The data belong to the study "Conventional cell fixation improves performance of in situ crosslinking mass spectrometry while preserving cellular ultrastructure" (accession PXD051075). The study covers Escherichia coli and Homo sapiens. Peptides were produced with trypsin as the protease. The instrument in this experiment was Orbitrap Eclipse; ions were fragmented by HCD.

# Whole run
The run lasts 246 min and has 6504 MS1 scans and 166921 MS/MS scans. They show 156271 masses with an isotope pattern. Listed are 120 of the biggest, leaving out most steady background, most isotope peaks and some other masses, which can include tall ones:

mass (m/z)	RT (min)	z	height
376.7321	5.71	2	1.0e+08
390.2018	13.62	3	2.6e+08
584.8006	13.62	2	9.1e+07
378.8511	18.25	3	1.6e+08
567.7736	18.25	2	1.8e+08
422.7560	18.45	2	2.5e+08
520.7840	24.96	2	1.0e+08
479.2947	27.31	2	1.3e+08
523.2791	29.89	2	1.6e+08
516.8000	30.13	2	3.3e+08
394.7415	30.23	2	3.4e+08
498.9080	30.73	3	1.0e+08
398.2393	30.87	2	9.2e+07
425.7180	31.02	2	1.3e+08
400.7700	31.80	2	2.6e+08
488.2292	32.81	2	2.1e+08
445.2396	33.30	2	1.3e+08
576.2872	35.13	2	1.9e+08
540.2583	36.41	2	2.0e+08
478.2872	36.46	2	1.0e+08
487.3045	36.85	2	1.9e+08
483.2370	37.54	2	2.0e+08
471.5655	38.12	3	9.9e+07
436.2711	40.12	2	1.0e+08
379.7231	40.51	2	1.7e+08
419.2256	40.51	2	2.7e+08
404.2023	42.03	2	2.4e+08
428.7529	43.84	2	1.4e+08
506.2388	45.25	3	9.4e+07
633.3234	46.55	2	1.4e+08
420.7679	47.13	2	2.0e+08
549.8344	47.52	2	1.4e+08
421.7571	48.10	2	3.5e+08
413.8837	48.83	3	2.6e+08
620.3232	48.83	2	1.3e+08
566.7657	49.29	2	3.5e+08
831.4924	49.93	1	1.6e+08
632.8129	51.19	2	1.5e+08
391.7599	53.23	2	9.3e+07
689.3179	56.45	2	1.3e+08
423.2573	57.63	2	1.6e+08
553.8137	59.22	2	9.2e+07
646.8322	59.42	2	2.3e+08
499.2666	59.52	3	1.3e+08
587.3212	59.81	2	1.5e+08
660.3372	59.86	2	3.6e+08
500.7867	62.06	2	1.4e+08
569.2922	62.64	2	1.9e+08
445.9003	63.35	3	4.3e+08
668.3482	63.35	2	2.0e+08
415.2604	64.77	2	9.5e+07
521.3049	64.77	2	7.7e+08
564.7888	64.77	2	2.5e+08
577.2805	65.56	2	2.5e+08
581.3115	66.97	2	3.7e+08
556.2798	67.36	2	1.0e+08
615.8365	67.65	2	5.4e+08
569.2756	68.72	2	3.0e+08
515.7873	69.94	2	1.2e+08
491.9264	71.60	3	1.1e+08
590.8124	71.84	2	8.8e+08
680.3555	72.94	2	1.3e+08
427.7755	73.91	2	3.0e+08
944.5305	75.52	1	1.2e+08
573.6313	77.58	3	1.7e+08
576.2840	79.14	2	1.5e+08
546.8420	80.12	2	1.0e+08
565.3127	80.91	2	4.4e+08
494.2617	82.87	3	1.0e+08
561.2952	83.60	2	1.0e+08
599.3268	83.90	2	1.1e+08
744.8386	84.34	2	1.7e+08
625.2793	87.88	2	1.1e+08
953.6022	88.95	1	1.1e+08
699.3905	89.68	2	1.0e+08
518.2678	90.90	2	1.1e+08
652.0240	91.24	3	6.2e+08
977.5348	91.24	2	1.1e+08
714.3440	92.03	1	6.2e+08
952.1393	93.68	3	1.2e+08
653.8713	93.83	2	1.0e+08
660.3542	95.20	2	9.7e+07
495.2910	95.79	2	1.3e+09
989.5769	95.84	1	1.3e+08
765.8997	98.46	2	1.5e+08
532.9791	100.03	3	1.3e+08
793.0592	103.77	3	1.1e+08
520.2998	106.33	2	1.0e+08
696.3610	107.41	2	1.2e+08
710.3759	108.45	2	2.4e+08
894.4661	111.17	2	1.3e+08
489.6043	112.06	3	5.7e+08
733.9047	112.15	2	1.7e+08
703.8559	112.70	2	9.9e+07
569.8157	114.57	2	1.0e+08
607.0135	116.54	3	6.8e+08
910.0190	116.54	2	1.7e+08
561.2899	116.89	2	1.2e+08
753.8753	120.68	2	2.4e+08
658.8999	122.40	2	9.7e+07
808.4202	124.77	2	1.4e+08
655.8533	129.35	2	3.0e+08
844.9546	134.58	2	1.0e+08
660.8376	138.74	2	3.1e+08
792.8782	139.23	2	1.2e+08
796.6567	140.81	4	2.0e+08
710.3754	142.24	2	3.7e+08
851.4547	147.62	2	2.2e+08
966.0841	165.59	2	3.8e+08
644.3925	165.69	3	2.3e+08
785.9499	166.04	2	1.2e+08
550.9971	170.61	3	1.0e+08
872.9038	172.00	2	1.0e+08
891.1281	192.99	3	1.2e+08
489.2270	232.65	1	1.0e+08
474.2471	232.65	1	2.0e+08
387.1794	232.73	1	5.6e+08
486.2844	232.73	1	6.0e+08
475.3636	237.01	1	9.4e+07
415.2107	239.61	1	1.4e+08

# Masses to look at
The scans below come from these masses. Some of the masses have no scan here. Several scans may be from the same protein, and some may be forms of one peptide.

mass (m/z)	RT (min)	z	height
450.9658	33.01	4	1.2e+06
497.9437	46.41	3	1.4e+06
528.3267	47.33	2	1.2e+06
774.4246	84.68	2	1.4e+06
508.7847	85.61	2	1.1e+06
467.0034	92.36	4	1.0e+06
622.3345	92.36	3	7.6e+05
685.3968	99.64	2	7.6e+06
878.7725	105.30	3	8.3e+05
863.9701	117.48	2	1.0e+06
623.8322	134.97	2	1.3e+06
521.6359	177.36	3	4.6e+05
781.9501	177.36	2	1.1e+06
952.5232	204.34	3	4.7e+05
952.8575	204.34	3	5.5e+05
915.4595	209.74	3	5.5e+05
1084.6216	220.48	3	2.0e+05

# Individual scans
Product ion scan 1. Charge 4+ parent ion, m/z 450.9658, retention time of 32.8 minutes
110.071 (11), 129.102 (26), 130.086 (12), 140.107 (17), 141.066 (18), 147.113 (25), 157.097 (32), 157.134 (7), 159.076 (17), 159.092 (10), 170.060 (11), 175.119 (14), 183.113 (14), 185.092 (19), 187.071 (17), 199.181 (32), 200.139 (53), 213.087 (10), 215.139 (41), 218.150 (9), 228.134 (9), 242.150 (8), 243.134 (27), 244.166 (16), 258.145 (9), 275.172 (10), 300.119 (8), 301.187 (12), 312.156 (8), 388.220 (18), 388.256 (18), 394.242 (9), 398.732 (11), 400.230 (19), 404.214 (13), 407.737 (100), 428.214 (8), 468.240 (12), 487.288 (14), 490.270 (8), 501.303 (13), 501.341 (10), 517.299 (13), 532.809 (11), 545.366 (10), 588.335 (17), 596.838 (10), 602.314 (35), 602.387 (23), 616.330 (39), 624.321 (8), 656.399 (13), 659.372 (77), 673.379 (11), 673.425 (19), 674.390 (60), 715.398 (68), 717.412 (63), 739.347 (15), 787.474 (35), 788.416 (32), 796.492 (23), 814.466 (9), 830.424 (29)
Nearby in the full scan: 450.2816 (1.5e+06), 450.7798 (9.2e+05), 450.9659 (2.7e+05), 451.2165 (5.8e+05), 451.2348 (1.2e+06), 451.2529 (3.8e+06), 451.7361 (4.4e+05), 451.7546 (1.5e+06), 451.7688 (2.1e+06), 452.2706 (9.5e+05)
Call: WATHGEPSPVN[Deamidated]SHPQR (medium, 75%)
Matched peaks: y1 (175.119), y3 (400.230), y5 (624.321), y6 (739.347), y8++ (468.240), immonium H (110.071), immonium W (159.092)

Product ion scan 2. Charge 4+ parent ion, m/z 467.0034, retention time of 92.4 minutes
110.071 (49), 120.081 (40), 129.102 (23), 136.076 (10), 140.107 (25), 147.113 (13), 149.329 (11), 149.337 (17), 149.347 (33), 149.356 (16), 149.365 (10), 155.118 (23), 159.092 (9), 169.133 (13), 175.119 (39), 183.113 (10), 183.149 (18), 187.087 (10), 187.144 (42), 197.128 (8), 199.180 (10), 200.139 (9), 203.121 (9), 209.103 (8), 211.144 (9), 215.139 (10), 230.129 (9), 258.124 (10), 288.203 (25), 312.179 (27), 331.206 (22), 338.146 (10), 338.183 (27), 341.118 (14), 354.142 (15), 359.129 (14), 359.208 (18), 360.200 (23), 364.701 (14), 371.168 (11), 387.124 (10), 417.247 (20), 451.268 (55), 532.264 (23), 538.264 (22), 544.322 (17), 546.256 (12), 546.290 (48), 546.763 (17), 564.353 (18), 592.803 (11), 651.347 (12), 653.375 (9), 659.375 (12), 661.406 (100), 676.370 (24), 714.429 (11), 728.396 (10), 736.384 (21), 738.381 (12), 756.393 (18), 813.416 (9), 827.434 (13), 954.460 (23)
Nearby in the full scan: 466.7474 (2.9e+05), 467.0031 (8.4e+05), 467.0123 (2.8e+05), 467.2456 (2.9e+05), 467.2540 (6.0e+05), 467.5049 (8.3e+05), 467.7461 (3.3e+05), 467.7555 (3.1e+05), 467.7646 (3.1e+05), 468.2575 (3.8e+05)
Call: SEHK[Propionyl]LSTDHIPILYR (fairly high, 90%)
Matched peaks: y1 (175.119), y2 (338.183), y3 (451.268), y4 (564.353), y5 (661.406), y5++ (331.206), b3 (354.142), b4 (538.264), b5 (651.347), b6 (738.381), b8 (954.460), b9++ (546.256), immonium H (110.071), immonium Y (136.076)

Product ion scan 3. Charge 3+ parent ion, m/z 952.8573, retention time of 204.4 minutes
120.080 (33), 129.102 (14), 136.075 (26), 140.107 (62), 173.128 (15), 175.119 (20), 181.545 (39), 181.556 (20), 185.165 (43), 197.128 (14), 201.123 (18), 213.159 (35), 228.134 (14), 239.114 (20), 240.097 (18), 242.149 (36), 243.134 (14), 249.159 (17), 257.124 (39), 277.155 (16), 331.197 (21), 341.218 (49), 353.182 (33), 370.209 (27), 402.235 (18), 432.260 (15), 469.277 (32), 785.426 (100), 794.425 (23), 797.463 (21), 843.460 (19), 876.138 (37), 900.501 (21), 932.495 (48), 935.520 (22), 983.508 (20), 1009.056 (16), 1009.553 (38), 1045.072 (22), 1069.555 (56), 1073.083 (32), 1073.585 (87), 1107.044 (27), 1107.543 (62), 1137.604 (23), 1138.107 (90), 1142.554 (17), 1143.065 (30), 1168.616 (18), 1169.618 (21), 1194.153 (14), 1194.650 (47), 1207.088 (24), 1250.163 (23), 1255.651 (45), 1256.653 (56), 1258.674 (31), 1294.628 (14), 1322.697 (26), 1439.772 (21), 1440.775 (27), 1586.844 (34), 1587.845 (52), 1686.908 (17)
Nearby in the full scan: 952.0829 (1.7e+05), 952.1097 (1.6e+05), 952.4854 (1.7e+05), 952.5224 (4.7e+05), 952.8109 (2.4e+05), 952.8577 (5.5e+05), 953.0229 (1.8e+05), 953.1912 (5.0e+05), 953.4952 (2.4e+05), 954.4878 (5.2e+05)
Call: VIQQLEGAFALVFK[Propionyl]SVHFPGQAVGTR with an M+1 precursor (fairly high, 90%)
Matched peaks: y1 (175.119), y4 (432.260), y8 (785.426), y9 (932.495), y10 (1069.555), y11 (1168.616), y12 (1255.651), y13 (1439.772), y14 (1586.844), y15++ (843.460), y17++ (935.520), y18++ (1009.056), y20++ (1073.083), y21++ (1137.604), y22++ (1194.153), b2 (213.159), b3 (341.218), b4 (469.277), a2 (185.165), internal-AVG (228.134), internal-GQA (257.124), internal-IQQ (370.209), immonium F (120.080), y18++ 13C (1009.553), y20++ 13C (1073.585), y21++ 13C (1138.107), y11 13C (1169.618), y22++ 13C (1194.650), y12 13C (1256.653), y13 13C (1440.775), y14 13C (1587.845)

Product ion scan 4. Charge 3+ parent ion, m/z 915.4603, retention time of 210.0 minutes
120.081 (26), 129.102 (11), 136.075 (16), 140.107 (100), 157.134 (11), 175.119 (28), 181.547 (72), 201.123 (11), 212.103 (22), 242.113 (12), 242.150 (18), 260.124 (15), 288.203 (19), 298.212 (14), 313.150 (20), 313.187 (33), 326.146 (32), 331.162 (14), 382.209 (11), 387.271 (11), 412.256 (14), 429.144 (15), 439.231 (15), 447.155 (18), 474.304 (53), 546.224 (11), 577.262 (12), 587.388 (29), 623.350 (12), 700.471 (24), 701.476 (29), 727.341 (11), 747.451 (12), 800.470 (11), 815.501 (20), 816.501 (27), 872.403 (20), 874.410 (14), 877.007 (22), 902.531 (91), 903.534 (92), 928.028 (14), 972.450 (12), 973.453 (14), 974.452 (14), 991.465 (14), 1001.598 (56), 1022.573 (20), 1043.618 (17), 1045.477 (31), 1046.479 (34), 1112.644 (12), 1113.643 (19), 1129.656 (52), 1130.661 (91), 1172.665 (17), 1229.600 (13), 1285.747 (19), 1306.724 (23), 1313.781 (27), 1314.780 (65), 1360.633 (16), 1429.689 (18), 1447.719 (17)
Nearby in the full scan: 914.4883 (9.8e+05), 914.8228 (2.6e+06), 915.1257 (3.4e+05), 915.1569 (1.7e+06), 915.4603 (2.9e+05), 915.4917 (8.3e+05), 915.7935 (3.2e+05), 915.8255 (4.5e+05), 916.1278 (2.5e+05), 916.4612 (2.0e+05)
Call: AVQTLQMELQQIMK[Propionyl]GNFSSFMQK with an M+1 precursor (very low, 30%); else AVQTLQMELQQIMKGNFSSFMQK[Propionyl] with an M+1 precursor (very low, 5%)
Matched peaks (first sequence): y6 (727.341), y7 (874.410), y9 (1045.477), y10 (1229.600), y11 (1360.633), y1-H2O (129.102), b4-H2O (382.209), b6-H2O (623.350), immonium F (120.081), y9 13C (1046.479)

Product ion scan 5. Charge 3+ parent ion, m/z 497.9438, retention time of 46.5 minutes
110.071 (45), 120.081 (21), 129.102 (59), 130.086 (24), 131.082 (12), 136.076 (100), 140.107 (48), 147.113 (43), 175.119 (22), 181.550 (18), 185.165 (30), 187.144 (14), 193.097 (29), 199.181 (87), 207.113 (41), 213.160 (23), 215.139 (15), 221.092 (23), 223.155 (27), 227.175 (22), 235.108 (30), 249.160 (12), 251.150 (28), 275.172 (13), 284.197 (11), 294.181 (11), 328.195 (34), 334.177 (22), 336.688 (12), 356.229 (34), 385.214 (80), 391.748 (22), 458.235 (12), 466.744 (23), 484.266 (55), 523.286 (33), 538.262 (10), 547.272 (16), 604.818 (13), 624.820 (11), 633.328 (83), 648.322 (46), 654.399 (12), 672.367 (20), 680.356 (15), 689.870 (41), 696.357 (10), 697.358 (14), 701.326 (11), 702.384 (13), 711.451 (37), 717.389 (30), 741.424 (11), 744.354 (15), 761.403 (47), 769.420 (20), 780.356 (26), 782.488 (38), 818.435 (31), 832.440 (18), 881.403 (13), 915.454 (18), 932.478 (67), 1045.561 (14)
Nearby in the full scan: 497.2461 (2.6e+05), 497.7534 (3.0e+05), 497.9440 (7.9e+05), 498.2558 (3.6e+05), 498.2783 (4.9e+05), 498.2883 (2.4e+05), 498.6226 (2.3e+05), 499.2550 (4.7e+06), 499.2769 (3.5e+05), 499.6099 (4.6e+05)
Call: ILGYINTGKQEGAK (high, 99%)
Matched peaks: y1 (147.113), y3 (275.172), y7 (717.389), y8 (818.435), y9 (932.478), y9++ (466.744), y10 (1045.561), y10++ (523.286), y11++ (604.818), y12++ (633.328), y13++ (689.870), b2 (227.175), b3 (284.197), y1-H2O (129.102), y1-NH3 (130.086), y9-NH3 (915.454), y9-NH3++ (458.235), y12-NH3++ (624.820), a2 (199.181), internal-LGY (334.177), immonium Y (136.076)
Probable co-eluting peptide: YALTGDEVK (2+, m/z 498.26): b2 (235.108), y5 (547.272), y6 (648.322), y7 (761.403), y8 (832.440)

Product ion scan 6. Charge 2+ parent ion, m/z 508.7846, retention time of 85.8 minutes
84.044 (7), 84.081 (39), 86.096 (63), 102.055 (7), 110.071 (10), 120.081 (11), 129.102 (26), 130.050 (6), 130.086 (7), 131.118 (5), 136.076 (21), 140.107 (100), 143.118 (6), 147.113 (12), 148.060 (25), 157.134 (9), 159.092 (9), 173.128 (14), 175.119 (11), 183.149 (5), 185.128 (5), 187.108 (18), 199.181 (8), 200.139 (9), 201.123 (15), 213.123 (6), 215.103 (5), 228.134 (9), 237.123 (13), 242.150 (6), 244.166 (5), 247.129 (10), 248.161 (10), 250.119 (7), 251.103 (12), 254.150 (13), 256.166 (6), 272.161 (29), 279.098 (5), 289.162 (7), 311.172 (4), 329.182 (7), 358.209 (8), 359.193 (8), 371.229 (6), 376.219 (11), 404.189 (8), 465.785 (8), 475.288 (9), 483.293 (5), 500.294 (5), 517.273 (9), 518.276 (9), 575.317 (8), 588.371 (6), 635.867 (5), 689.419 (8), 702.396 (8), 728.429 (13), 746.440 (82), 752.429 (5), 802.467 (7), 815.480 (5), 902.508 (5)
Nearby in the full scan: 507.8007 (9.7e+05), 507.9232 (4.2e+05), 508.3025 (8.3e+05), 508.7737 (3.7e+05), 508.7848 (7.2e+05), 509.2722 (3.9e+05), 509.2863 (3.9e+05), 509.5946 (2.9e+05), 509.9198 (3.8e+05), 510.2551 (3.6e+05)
Call: NLAK[Propionyl]SVTVE (medium, 75%)
Matched peaks: y1 (148.060), y2 (247.129), b2 (228.134), b4 (483.293), b4++ (242.150), y1-H2O (130.050), b7-H2O (752.429), a2 (200.139), immonium E-H2O (84.044), immonium L/I (86.096), immonium E (102.055)

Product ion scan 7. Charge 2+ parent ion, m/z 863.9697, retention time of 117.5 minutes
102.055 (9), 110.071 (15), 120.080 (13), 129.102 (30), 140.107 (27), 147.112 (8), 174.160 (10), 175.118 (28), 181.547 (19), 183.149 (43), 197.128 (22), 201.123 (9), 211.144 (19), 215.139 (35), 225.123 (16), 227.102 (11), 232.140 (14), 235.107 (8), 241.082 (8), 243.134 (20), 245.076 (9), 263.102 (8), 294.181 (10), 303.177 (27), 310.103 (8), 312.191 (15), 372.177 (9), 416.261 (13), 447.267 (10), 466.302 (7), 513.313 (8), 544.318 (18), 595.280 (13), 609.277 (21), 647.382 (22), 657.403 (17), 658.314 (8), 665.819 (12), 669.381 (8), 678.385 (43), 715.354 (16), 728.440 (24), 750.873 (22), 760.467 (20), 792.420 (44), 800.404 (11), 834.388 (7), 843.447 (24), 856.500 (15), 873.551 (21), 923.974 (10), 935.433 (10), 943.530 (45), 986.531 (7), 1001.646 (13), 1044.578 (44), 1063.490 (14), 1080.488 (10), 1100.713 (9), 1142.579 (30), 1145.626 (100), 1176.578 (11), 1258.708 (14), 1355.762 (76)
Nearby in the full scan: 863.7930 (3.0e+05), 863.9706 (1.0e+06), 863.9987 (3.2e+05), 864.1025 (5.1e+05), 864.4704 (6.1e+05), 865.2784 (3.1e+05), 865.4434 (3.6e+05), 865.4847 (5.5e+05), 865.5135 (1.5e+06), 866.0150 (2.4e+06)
Call: ELEPITTSQALQIAGR (high, 99%)
Matched peaks: y1 (175.118), y2 (232.140), y3 (303.177), y4 (416.261), y5 (544.318), y6 (657.403), y7 (728.440), y8 (856.500), y9 (943.530), y10 (1044.578), y11 (1145.626), y12 (1258.708), y13 (1355.762), y13++ (678.385), b2 (243.134), b3 (372.177), y13-H2O++ (669.381), b2-H2O (225.123), a1 (102.055), a2 (215.139), internal-PI-CO (183.149), internal-PI (211.144), internal-EP (227.102), internal-PIT-H2O (294.181), internal-PIT (312.191)

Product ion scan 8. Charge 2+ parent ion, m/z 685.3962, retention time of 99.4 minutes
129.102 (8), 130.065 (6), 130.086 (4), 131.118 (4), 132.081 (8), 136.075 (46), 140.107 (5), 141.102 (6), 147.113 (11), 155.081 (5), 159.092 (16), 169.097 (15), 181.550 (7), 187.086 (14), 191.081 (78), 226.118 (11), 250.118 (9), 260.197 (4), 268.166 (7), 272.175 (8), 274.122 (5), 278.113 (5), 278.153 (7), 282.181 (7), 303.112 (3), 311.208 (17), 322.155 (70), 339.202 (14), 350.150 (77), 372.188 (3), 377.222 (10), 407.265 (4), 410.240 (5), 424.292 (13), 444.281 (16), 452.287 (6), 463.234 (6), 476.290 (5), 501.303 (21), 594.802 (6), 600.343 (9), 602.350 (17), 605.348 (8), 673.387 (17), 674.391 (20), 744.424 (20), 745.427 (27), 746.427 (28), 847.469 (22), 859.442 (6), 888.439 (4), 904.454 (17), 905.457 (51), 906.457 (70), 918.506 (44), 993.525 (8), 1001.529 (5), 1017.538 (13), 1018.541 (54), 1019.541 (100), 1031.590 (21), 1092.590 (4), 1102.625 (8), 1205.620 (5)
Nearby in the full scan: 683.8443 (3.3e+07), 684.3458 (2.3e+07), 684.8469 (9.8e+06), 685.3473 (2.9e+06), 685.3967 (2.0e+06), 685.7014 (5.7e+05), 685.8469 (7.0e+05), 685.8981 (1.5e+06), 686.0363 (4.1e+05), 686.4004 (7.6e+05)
Call: LGPALATGNVVVMK (high, 99%)
Matched peaks: y1 (147.113), y2 (278.153), y3 (377.222), y4 (476.290), y7 (746.427), y8 (847.469), y9 (918.506), y10 (1031.590), y11 (1102.625), y12++ (600.343), b3 (268.166), b4 (339.202), b5 (452.287), y1-H2O (129.102), y1-NH3 (130.086), a4 (311.208), a5 (424.292)
Probable co-eluting peptide: YWLC[Carbamidomethyl]AATGPSIK (2+, m/z 683.84): y2 (260.197), b2 (350.150), y4 (444.281), b3 (463.234), y5 (501.303), y6 (602.350), y7 (673.387), y8 (744.424), y9 (904.454), y10 (1017.538)

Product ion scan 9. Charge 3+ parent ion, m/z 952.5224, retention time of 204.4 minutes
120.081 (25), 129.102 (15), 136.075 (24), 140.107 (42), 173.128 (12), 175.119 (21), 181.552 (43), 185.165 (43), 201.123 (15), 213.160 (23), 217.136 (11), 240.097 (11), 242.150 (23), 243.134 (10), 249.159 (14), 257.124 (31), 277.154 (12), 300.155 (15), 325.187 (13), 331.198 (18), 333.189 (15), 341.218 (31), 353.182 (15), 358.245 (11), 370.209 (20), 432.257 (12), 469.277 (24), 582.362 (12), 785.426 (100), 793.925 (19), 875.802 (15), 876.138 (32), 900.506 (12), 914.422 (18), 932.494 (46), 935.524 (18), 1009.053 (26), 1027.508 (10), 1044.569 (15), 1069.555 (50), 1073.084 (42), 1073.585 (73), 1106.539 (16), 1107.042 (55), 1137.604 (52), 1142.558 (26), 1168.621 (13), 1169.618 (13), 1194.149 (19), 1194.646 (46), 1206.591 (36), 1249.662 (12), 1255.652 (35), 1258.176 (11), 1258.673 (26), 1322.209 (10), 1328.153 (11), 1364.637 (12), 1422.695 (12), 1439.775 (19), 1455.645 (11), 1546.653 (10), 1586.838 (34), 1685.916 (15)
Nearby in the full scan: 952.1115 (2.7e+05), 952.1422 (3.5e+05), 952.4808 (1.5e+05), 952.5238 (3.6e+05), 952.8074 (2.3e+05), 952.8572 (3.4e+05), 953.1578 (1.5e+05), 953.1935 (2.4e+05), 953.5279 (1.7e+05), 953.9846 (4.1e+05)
Call: VIQQLEGAFALVFK[Propionyl]SVHFPGQAVGTR (fairly high, 90%)
Matched peaks: y1 (175.119), y3 (333.189), y4 (432.257), y8 (785.426), y9 (932.494), y10 (1069.555), y11 (1168.621), y12 (1255.652), y13 (1439.775), y14 (1586.838), y14++ (793.925), y15 (1685.916), y17++ (935.524), y18++ (1009.053), y19++ (1044.569), y20++ (1073.084), y21++ (1137.604), y22++ (1194.149), y23++ (1258.176), y24++ (1322.209), b2 (213.160), b3 (341.218), b4 (469.277), b5 (582.362), y23-NH3++ (1249.662), a2 (185.165), internal-IQ (242.150), internal-LE (243.134), internal-QQ (257.124), internal-LEG (300.155), internal-IQQ (370.209), immonium F (120.081), y20++ 13C (1073.585), y11 13C (1169.618), y22++ 13C (1194.646), y23++ 13C (1258.673)

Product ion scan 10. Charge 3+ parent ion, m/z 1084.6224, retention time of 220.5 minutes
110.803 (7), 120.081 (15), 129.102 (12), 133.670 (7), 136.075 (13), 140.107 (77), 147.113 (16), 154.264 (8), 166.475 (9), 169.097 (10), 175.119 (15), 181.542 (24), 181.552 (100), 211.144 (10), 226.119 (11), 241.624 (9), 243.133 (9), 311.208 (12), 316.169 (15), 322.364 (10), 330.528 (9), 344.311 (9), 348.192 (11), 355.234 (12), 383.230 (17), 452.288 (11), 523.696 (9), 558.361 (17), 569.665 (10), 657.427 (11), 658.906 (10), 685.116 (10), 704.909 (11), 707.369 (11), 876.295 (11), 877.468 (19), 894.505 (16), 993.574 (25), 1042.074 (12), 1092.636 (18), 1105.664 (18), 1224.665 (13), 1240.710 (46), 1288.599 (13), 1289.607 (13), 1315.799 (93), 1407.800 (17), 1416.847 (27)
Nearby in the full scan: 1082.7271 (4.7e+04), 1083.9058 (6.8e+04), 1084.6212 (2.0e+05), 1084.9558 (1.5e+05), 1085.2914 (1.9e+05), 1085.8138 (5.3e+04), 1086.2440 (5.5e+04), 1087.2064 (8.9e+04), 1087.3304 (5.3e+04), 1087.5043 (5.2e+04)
Call: LGPALATGNVVVMK[Propionyl]VAEQTPLTALYVANLIK with an M+1 precursor (low, 40%)
Matched peaks: y1 (147.113), y5 (558.361), y6 (657.427), y10 (1105.664), y12 (1315.799), y13 (1416.847), b5 (452.288), b10 (894.505), b11 (993.574), b12 (1092.636), b14 (1407.800), y1-H2O (129.102), internal-GPA (226.119), internal-ALY (348.192), internal-K[Propionyl]VA (355.234), internal-PLTA (383.230), immonium Y (136.075)

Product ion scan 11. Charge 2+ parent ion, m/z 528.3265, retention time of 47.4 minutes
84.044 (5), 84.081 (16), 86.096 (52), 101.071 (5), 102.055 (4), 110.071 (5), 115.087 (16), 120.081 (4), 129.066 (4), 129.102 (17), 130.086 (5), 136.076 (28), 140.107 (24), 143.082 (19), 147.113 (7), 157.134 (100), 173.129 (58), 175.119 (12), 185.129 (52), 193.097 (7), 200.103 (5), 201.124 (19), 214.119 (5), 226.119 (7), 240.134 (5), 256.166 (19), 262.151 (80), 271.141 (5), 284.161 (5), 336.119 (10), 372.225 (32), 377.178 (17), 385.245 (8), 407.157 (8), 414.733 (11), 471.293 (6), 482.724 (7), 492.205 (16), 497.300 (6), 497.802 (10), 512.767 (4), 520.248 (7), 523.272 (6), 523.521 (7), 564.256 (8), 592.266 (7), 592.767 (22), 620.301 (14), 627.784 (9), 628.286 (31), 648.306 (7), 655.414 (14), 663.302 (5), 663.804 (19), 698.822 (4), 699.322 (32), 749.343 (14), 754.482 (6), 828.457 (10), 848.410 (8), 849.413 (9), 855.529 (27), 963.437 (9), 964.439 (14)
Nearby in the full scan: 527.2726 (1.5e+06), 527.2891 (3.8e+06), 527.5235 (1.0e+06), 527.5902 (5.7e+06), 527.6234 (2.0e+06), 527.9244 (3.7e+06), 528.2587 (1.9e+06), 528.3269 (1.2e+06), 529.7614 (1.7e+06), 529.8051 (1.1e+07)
Call: TVTVK[Propionyl]VPQK (medium, 75%)
Matched peaks: y1 (147.113), y3 (372.225), y4 (471.293), y5 (655.414), y6 (754.482), y7 (855.529), b2 (201.124), y1-H2O (129.102), y1-NH3 (130.086), b3-H2O (284.161), a2 (173.129), immonium Q-NH3 (84.044), immonium K-NH3 (84.081), immonium Q (101.071)

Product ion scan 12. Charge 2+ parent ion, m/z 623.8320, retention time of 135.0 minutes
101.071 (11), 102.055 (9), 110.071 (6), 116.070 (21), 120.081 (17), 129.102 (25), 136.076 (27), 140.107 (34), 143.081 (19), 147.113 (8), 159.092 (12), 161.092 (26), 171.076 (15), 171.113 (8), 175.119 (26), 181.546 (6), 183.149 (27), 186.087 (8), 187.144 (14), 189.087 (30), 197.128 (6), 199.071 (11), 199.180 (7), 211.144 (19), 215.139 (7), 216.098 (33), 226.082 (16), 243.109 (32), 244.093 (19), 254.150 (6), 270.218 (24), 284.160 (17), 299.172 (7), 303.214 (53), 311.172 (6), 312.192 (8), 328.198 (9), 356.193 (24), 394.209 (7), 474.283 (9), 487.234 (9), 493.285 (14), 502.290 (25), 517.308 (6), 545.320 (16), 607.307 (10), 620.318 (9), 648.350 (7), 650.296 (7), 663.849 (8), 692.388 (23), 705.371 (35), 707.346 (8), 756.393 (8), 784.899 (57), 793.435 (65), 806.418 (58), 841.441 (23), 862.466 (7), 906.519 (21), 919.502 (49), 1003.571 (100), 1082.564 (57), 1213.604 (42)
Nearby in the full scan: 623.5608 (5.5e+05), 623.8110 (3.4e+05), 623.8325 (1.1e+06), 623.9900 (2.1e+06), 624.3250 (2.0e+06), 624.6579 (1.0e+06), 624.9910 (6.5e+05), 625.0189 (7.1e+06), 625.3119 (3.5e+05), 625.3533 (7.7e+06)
Call: NEPLTFAWLR (high, 99%)
Matched peaks: y1 (175.119), y3 (474.283), y4 (545.320), y5 (692.388), y6 (793.435), y7 (906.519), y8 (1003.571), y8++ (502.290), b2 (244.093), y8-H2O++ (493.285), b2-H2O (226.082), a2 (216.098), internal-PLT (312.192), immonium E (102.055), immonium F (120.081), immonium W (159.092)

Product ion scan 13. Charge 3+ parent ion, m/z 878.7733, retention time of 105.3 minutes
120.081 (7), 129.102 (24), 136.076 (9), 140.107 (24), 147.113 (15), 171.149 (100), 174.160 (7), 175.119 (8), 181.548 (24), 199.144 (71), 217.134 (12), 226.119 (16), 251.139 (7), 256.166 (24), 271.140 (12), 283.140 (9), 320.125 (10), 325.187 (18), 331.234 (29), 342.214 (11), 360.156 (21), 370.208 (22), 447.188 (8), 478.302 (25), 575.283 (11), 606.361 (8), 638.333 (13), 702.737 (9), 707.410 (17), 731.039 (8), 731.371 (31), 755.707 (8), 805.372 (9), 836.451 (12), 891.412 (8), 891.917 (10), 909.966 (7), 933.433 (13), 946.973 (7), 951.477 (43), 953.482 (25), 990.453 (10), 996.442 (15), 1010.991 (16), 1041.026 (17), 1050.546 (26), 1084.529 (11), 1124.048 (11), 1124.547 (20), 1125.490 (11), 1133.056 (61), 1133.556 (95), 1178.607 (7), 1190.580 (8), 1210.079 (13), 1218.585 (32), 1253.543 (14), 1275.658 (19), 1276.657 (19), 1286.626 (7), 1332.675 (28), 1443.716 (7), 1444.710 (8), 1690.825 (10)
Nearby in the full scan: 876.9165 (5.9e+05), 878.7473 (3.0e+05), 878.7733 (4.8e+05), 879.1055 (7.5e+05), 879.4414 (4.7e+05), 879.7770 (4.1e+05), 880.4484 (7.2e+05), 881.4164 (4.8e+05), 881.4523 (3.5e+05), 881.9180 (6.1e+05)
Call: VVGNPFDSKTEQGPQVDETQFK[Propionyl]K (fairly high, 90%)
Matched peaks: y1 (147.113), y2 (331.234), y3 (478.302), y4 (606.361), y5 (707.410), y6 (836.451), y7 (951.477), y8 (1050.546), y9 (1178.607), y10 (1275.658), y10++ (638.333), y11 (1332.675), y14 (1690.825), y15++ (909.966), y16++ (953.482), y17++ (1010.991), y18++ (1084.529), y19++ (1133.056), y21++ (1218.585), b2 (199.144), b3 (256.166), b4 (370.208), y1-H2O (129.102), y12-NH3 (1443.716), y19-H2O++ (1124.048), y19-NH3++ (1124.547), y21-NH3++ (1210.079), a2 (171.149), a4 (342.214), internal-PQ (226.119), internal-VGN (271.140), internal-QGP (283.140), internal-PQV (325.187), internal-PFD (360.156), internal-PFDS (447.188), internal-PFDSK (575.283), immonium F (120.081), y19++ 13C (1133.556), y10 13C (1276.657), y12-NH3 13C (1444.710)

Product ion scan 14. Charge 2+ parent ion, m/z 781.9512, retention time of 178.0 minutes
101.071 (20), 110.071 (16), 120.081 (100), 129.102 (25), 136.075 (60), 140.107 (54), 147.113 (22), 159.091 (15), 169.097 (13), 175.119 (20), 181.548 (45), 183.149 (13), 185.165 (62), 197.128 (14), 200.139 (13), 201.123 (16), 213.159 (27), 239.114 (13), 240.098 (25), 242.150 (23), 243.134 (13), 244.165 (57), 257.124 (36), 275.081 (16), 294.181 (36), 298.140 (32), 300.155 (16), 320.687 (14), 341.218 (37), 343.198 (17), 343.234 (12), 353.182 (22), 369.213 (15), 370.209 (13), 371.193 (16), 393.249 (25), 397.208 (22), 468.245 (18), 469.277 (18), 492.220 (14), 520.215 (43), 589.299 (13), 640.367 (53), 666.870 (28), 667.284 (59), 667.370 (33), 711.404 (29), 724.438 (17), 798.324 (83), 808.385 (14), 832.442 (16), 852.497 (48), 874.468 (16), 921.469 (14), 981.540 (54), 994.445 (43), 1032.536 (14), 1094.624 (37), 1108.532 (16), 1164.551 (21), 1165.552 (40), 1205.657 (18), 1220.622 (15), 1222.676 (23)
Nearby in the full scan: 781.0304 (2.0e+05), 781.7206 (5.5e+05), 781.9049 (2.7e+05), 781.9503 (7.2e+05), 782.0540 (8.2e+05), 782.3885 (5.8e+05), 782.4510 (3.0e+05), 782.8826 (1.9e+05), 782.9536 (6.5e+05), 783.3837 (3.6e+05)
Against scan 9, the neutral mass is about 1292.66 Da lighter. Shared peaks include scan 9's b2, b3 and b4. Moved by the same mass: scan 9's y13 to 147.113 (y1 here), y14 to 294.181 (y2 here), y15 to 393.249 (y3 here).
Call: VIQQLEGAFALVFK (high, 99%)
Matched peaks: y1 (147.113), y2 (294.181), y3 (393.249), y6 (724.438), y8 (852.497), y9 (981.540), y10 (1094.624), y11 (1222.676), b2 (213.159), b3 (341.218), b4 (469.277), b6 (711.404), y1-H2O (129.102), y11-NH3 (1205.657), y12-H2O++ (666.870), a2 (185.165), internal-LEG (300.155), internal-QLE-H2O (353.182), internal-IQQ (370.209), internal-QLE (371.193), immonium Q (101.071), immonium F (120.081), y12-H2O++ 13C (667.370)

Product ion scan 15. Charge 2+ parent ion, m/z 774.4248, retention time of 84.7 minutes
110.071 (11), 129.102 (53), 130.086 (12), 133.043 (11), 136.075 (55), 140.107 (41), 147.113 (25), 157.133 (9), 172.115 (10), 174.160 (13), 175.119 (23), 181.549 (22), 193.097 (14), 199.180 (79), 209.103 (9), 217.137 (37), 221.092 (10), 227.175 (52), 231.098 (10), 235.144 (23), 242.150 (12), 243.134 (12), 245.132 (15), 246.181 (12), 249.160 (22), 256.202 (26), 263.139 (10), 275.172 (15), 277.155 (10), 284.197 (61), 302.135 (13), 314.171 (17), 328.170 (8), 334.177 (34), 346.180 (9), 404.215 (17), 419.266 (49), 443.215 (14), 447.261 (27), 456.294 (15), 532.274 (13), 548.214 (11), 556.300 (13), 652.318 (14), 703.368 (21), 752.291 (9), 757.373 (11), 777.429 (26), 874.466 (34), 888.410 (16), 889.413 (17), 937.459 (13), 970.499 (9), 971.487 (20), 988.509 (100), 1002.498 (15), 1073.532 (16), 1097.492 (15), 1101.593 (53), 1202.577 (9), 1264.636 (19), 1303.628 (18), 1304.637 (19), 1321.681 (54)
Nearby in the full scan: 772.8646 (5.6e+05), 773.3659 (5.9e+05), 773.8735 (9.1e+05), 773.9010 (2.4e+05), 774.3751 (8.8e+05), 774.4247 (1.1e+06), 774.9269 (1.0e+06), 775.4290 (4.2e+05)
Relative to scan 5, this peptide measures about 56.03 Da heavier. The peaks in common include that scan's b2, b3, y1 and y3. Moved by the same mass: scan 5's y8 to 874.466, y9 to 988.509, y10 to 1101.593.
Call: ILGYINTGK[Propionyl]QEGAK (fairly high, 90%)
Matched peaks: y1 (147.113), y3 (275.172), y4 (404.215), y5 (532.274), y8 (874.466), y9 (988.509), y10 (1101.593), y12 (1321.681), b2 (227.175), b3 (284.197), b4 (447.261), y1-H2O (129.102), y1-NH3 (130.086), y9-H2O (970.499), y9-NH3 (971.487), a2 (199.180), a3 (256.202), a4 (419.266), internal-GY-CO (193.097), internal-GY (221.092), internal-GK[Propionyl] (242.150), internal-YI-CO (249.160), internal-YI (277.155), internal-LGY (334.177), immonium Y (136.075)

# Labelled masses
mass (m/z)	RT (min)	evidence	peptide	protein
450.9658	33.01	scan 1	WATHGEPSPVN[Deamidated]SHPQR (uncertain)	GFPT1, if the peptide is right
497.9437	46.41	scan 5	ILGYINTGKQEGAK	ALDH2
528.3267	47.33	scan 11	TVTVK[Propionyl]VPQK (uncertain)	ALDH2, if the peptide is right
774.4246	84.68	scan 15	ILGYINTGK[Propionyl]QEGAK	ALDH2
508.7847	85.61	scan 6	NLAK[Propionyl]SVTVE (uncertain)	GFPT1 (or a close relative), if the peptide is right
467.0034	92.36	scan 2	SEHK[Propionyl]LSTDHIPILYR	GFPT1
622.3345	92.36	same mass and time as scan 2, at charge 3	SEHK[Propionyl]LSTDHIPILYR	GFPT1
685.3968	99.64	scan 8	LGPALATGNVVVMK	ALDH2
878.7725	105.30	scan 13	VVGNPFDSKTEQGPQVDETQFK[Propionyl]K	ALDH2
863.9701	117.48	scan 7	ELEPITTSQALQIAGR	SUPV3L1
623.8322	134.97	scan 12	NEPLTFAWLR	SUPV3L1
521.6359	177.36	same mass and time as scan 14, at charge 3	VIQQLEGAFALVFK	GFPT1 (or a close relative)
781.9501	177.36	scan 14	VIQQLEGAFALVFK	GFPT1 (or a close relative)
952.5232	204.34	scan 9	VIQQLEGAFALVFK[Propionyl]SVHFPGQAVGTR	GFPT1
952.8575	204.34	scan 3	VIQQLEGAFALVFK[Propionyl]SVHFPGQAVGTR with an M+1 precursor	GFPT1
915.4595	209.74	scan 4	AVQTLQMELQQIMK[Propionyl]GNFSSFMQK with an M+1 precursor (only a guess)	GFPT1, if the peptide is right
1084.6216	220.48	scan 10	LGPALATGNVVVMK[Propionyl]VAEQTPLTALYVANLIK with an M+1 precursor (only a guess)	ALDH2, if the peptide is right

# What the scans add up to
- Scans 2, 3, 9 and 14: 3 peptides of Glutamine--fructose-6-phosphate aminotransferase [isomerizing] 1 (GFPT1, Q06210). These scans cover residues 177-202 and 213-227 of its 699 residues. 1 of the peptides could also come from a close relative. Scans 1, 4 and 6 may belong here too.
- Scans 5, 8, 13 and 15: 3 peptides of Aldehyde dehydrogenase, mitochondrial (ALDH2, P05091). These scans cover residues 196-209 and 347-383 of its 517 residues. Scans 10 and 11 may belong here too.
- Scans 7 and 12: 2 peptides of ATP-dependent RNA helicase SUPV3L1, mitochondrial (SUPV3L1, Q8IYB8). These scans cover residues 455-470 and 600-609 of its 786 residues.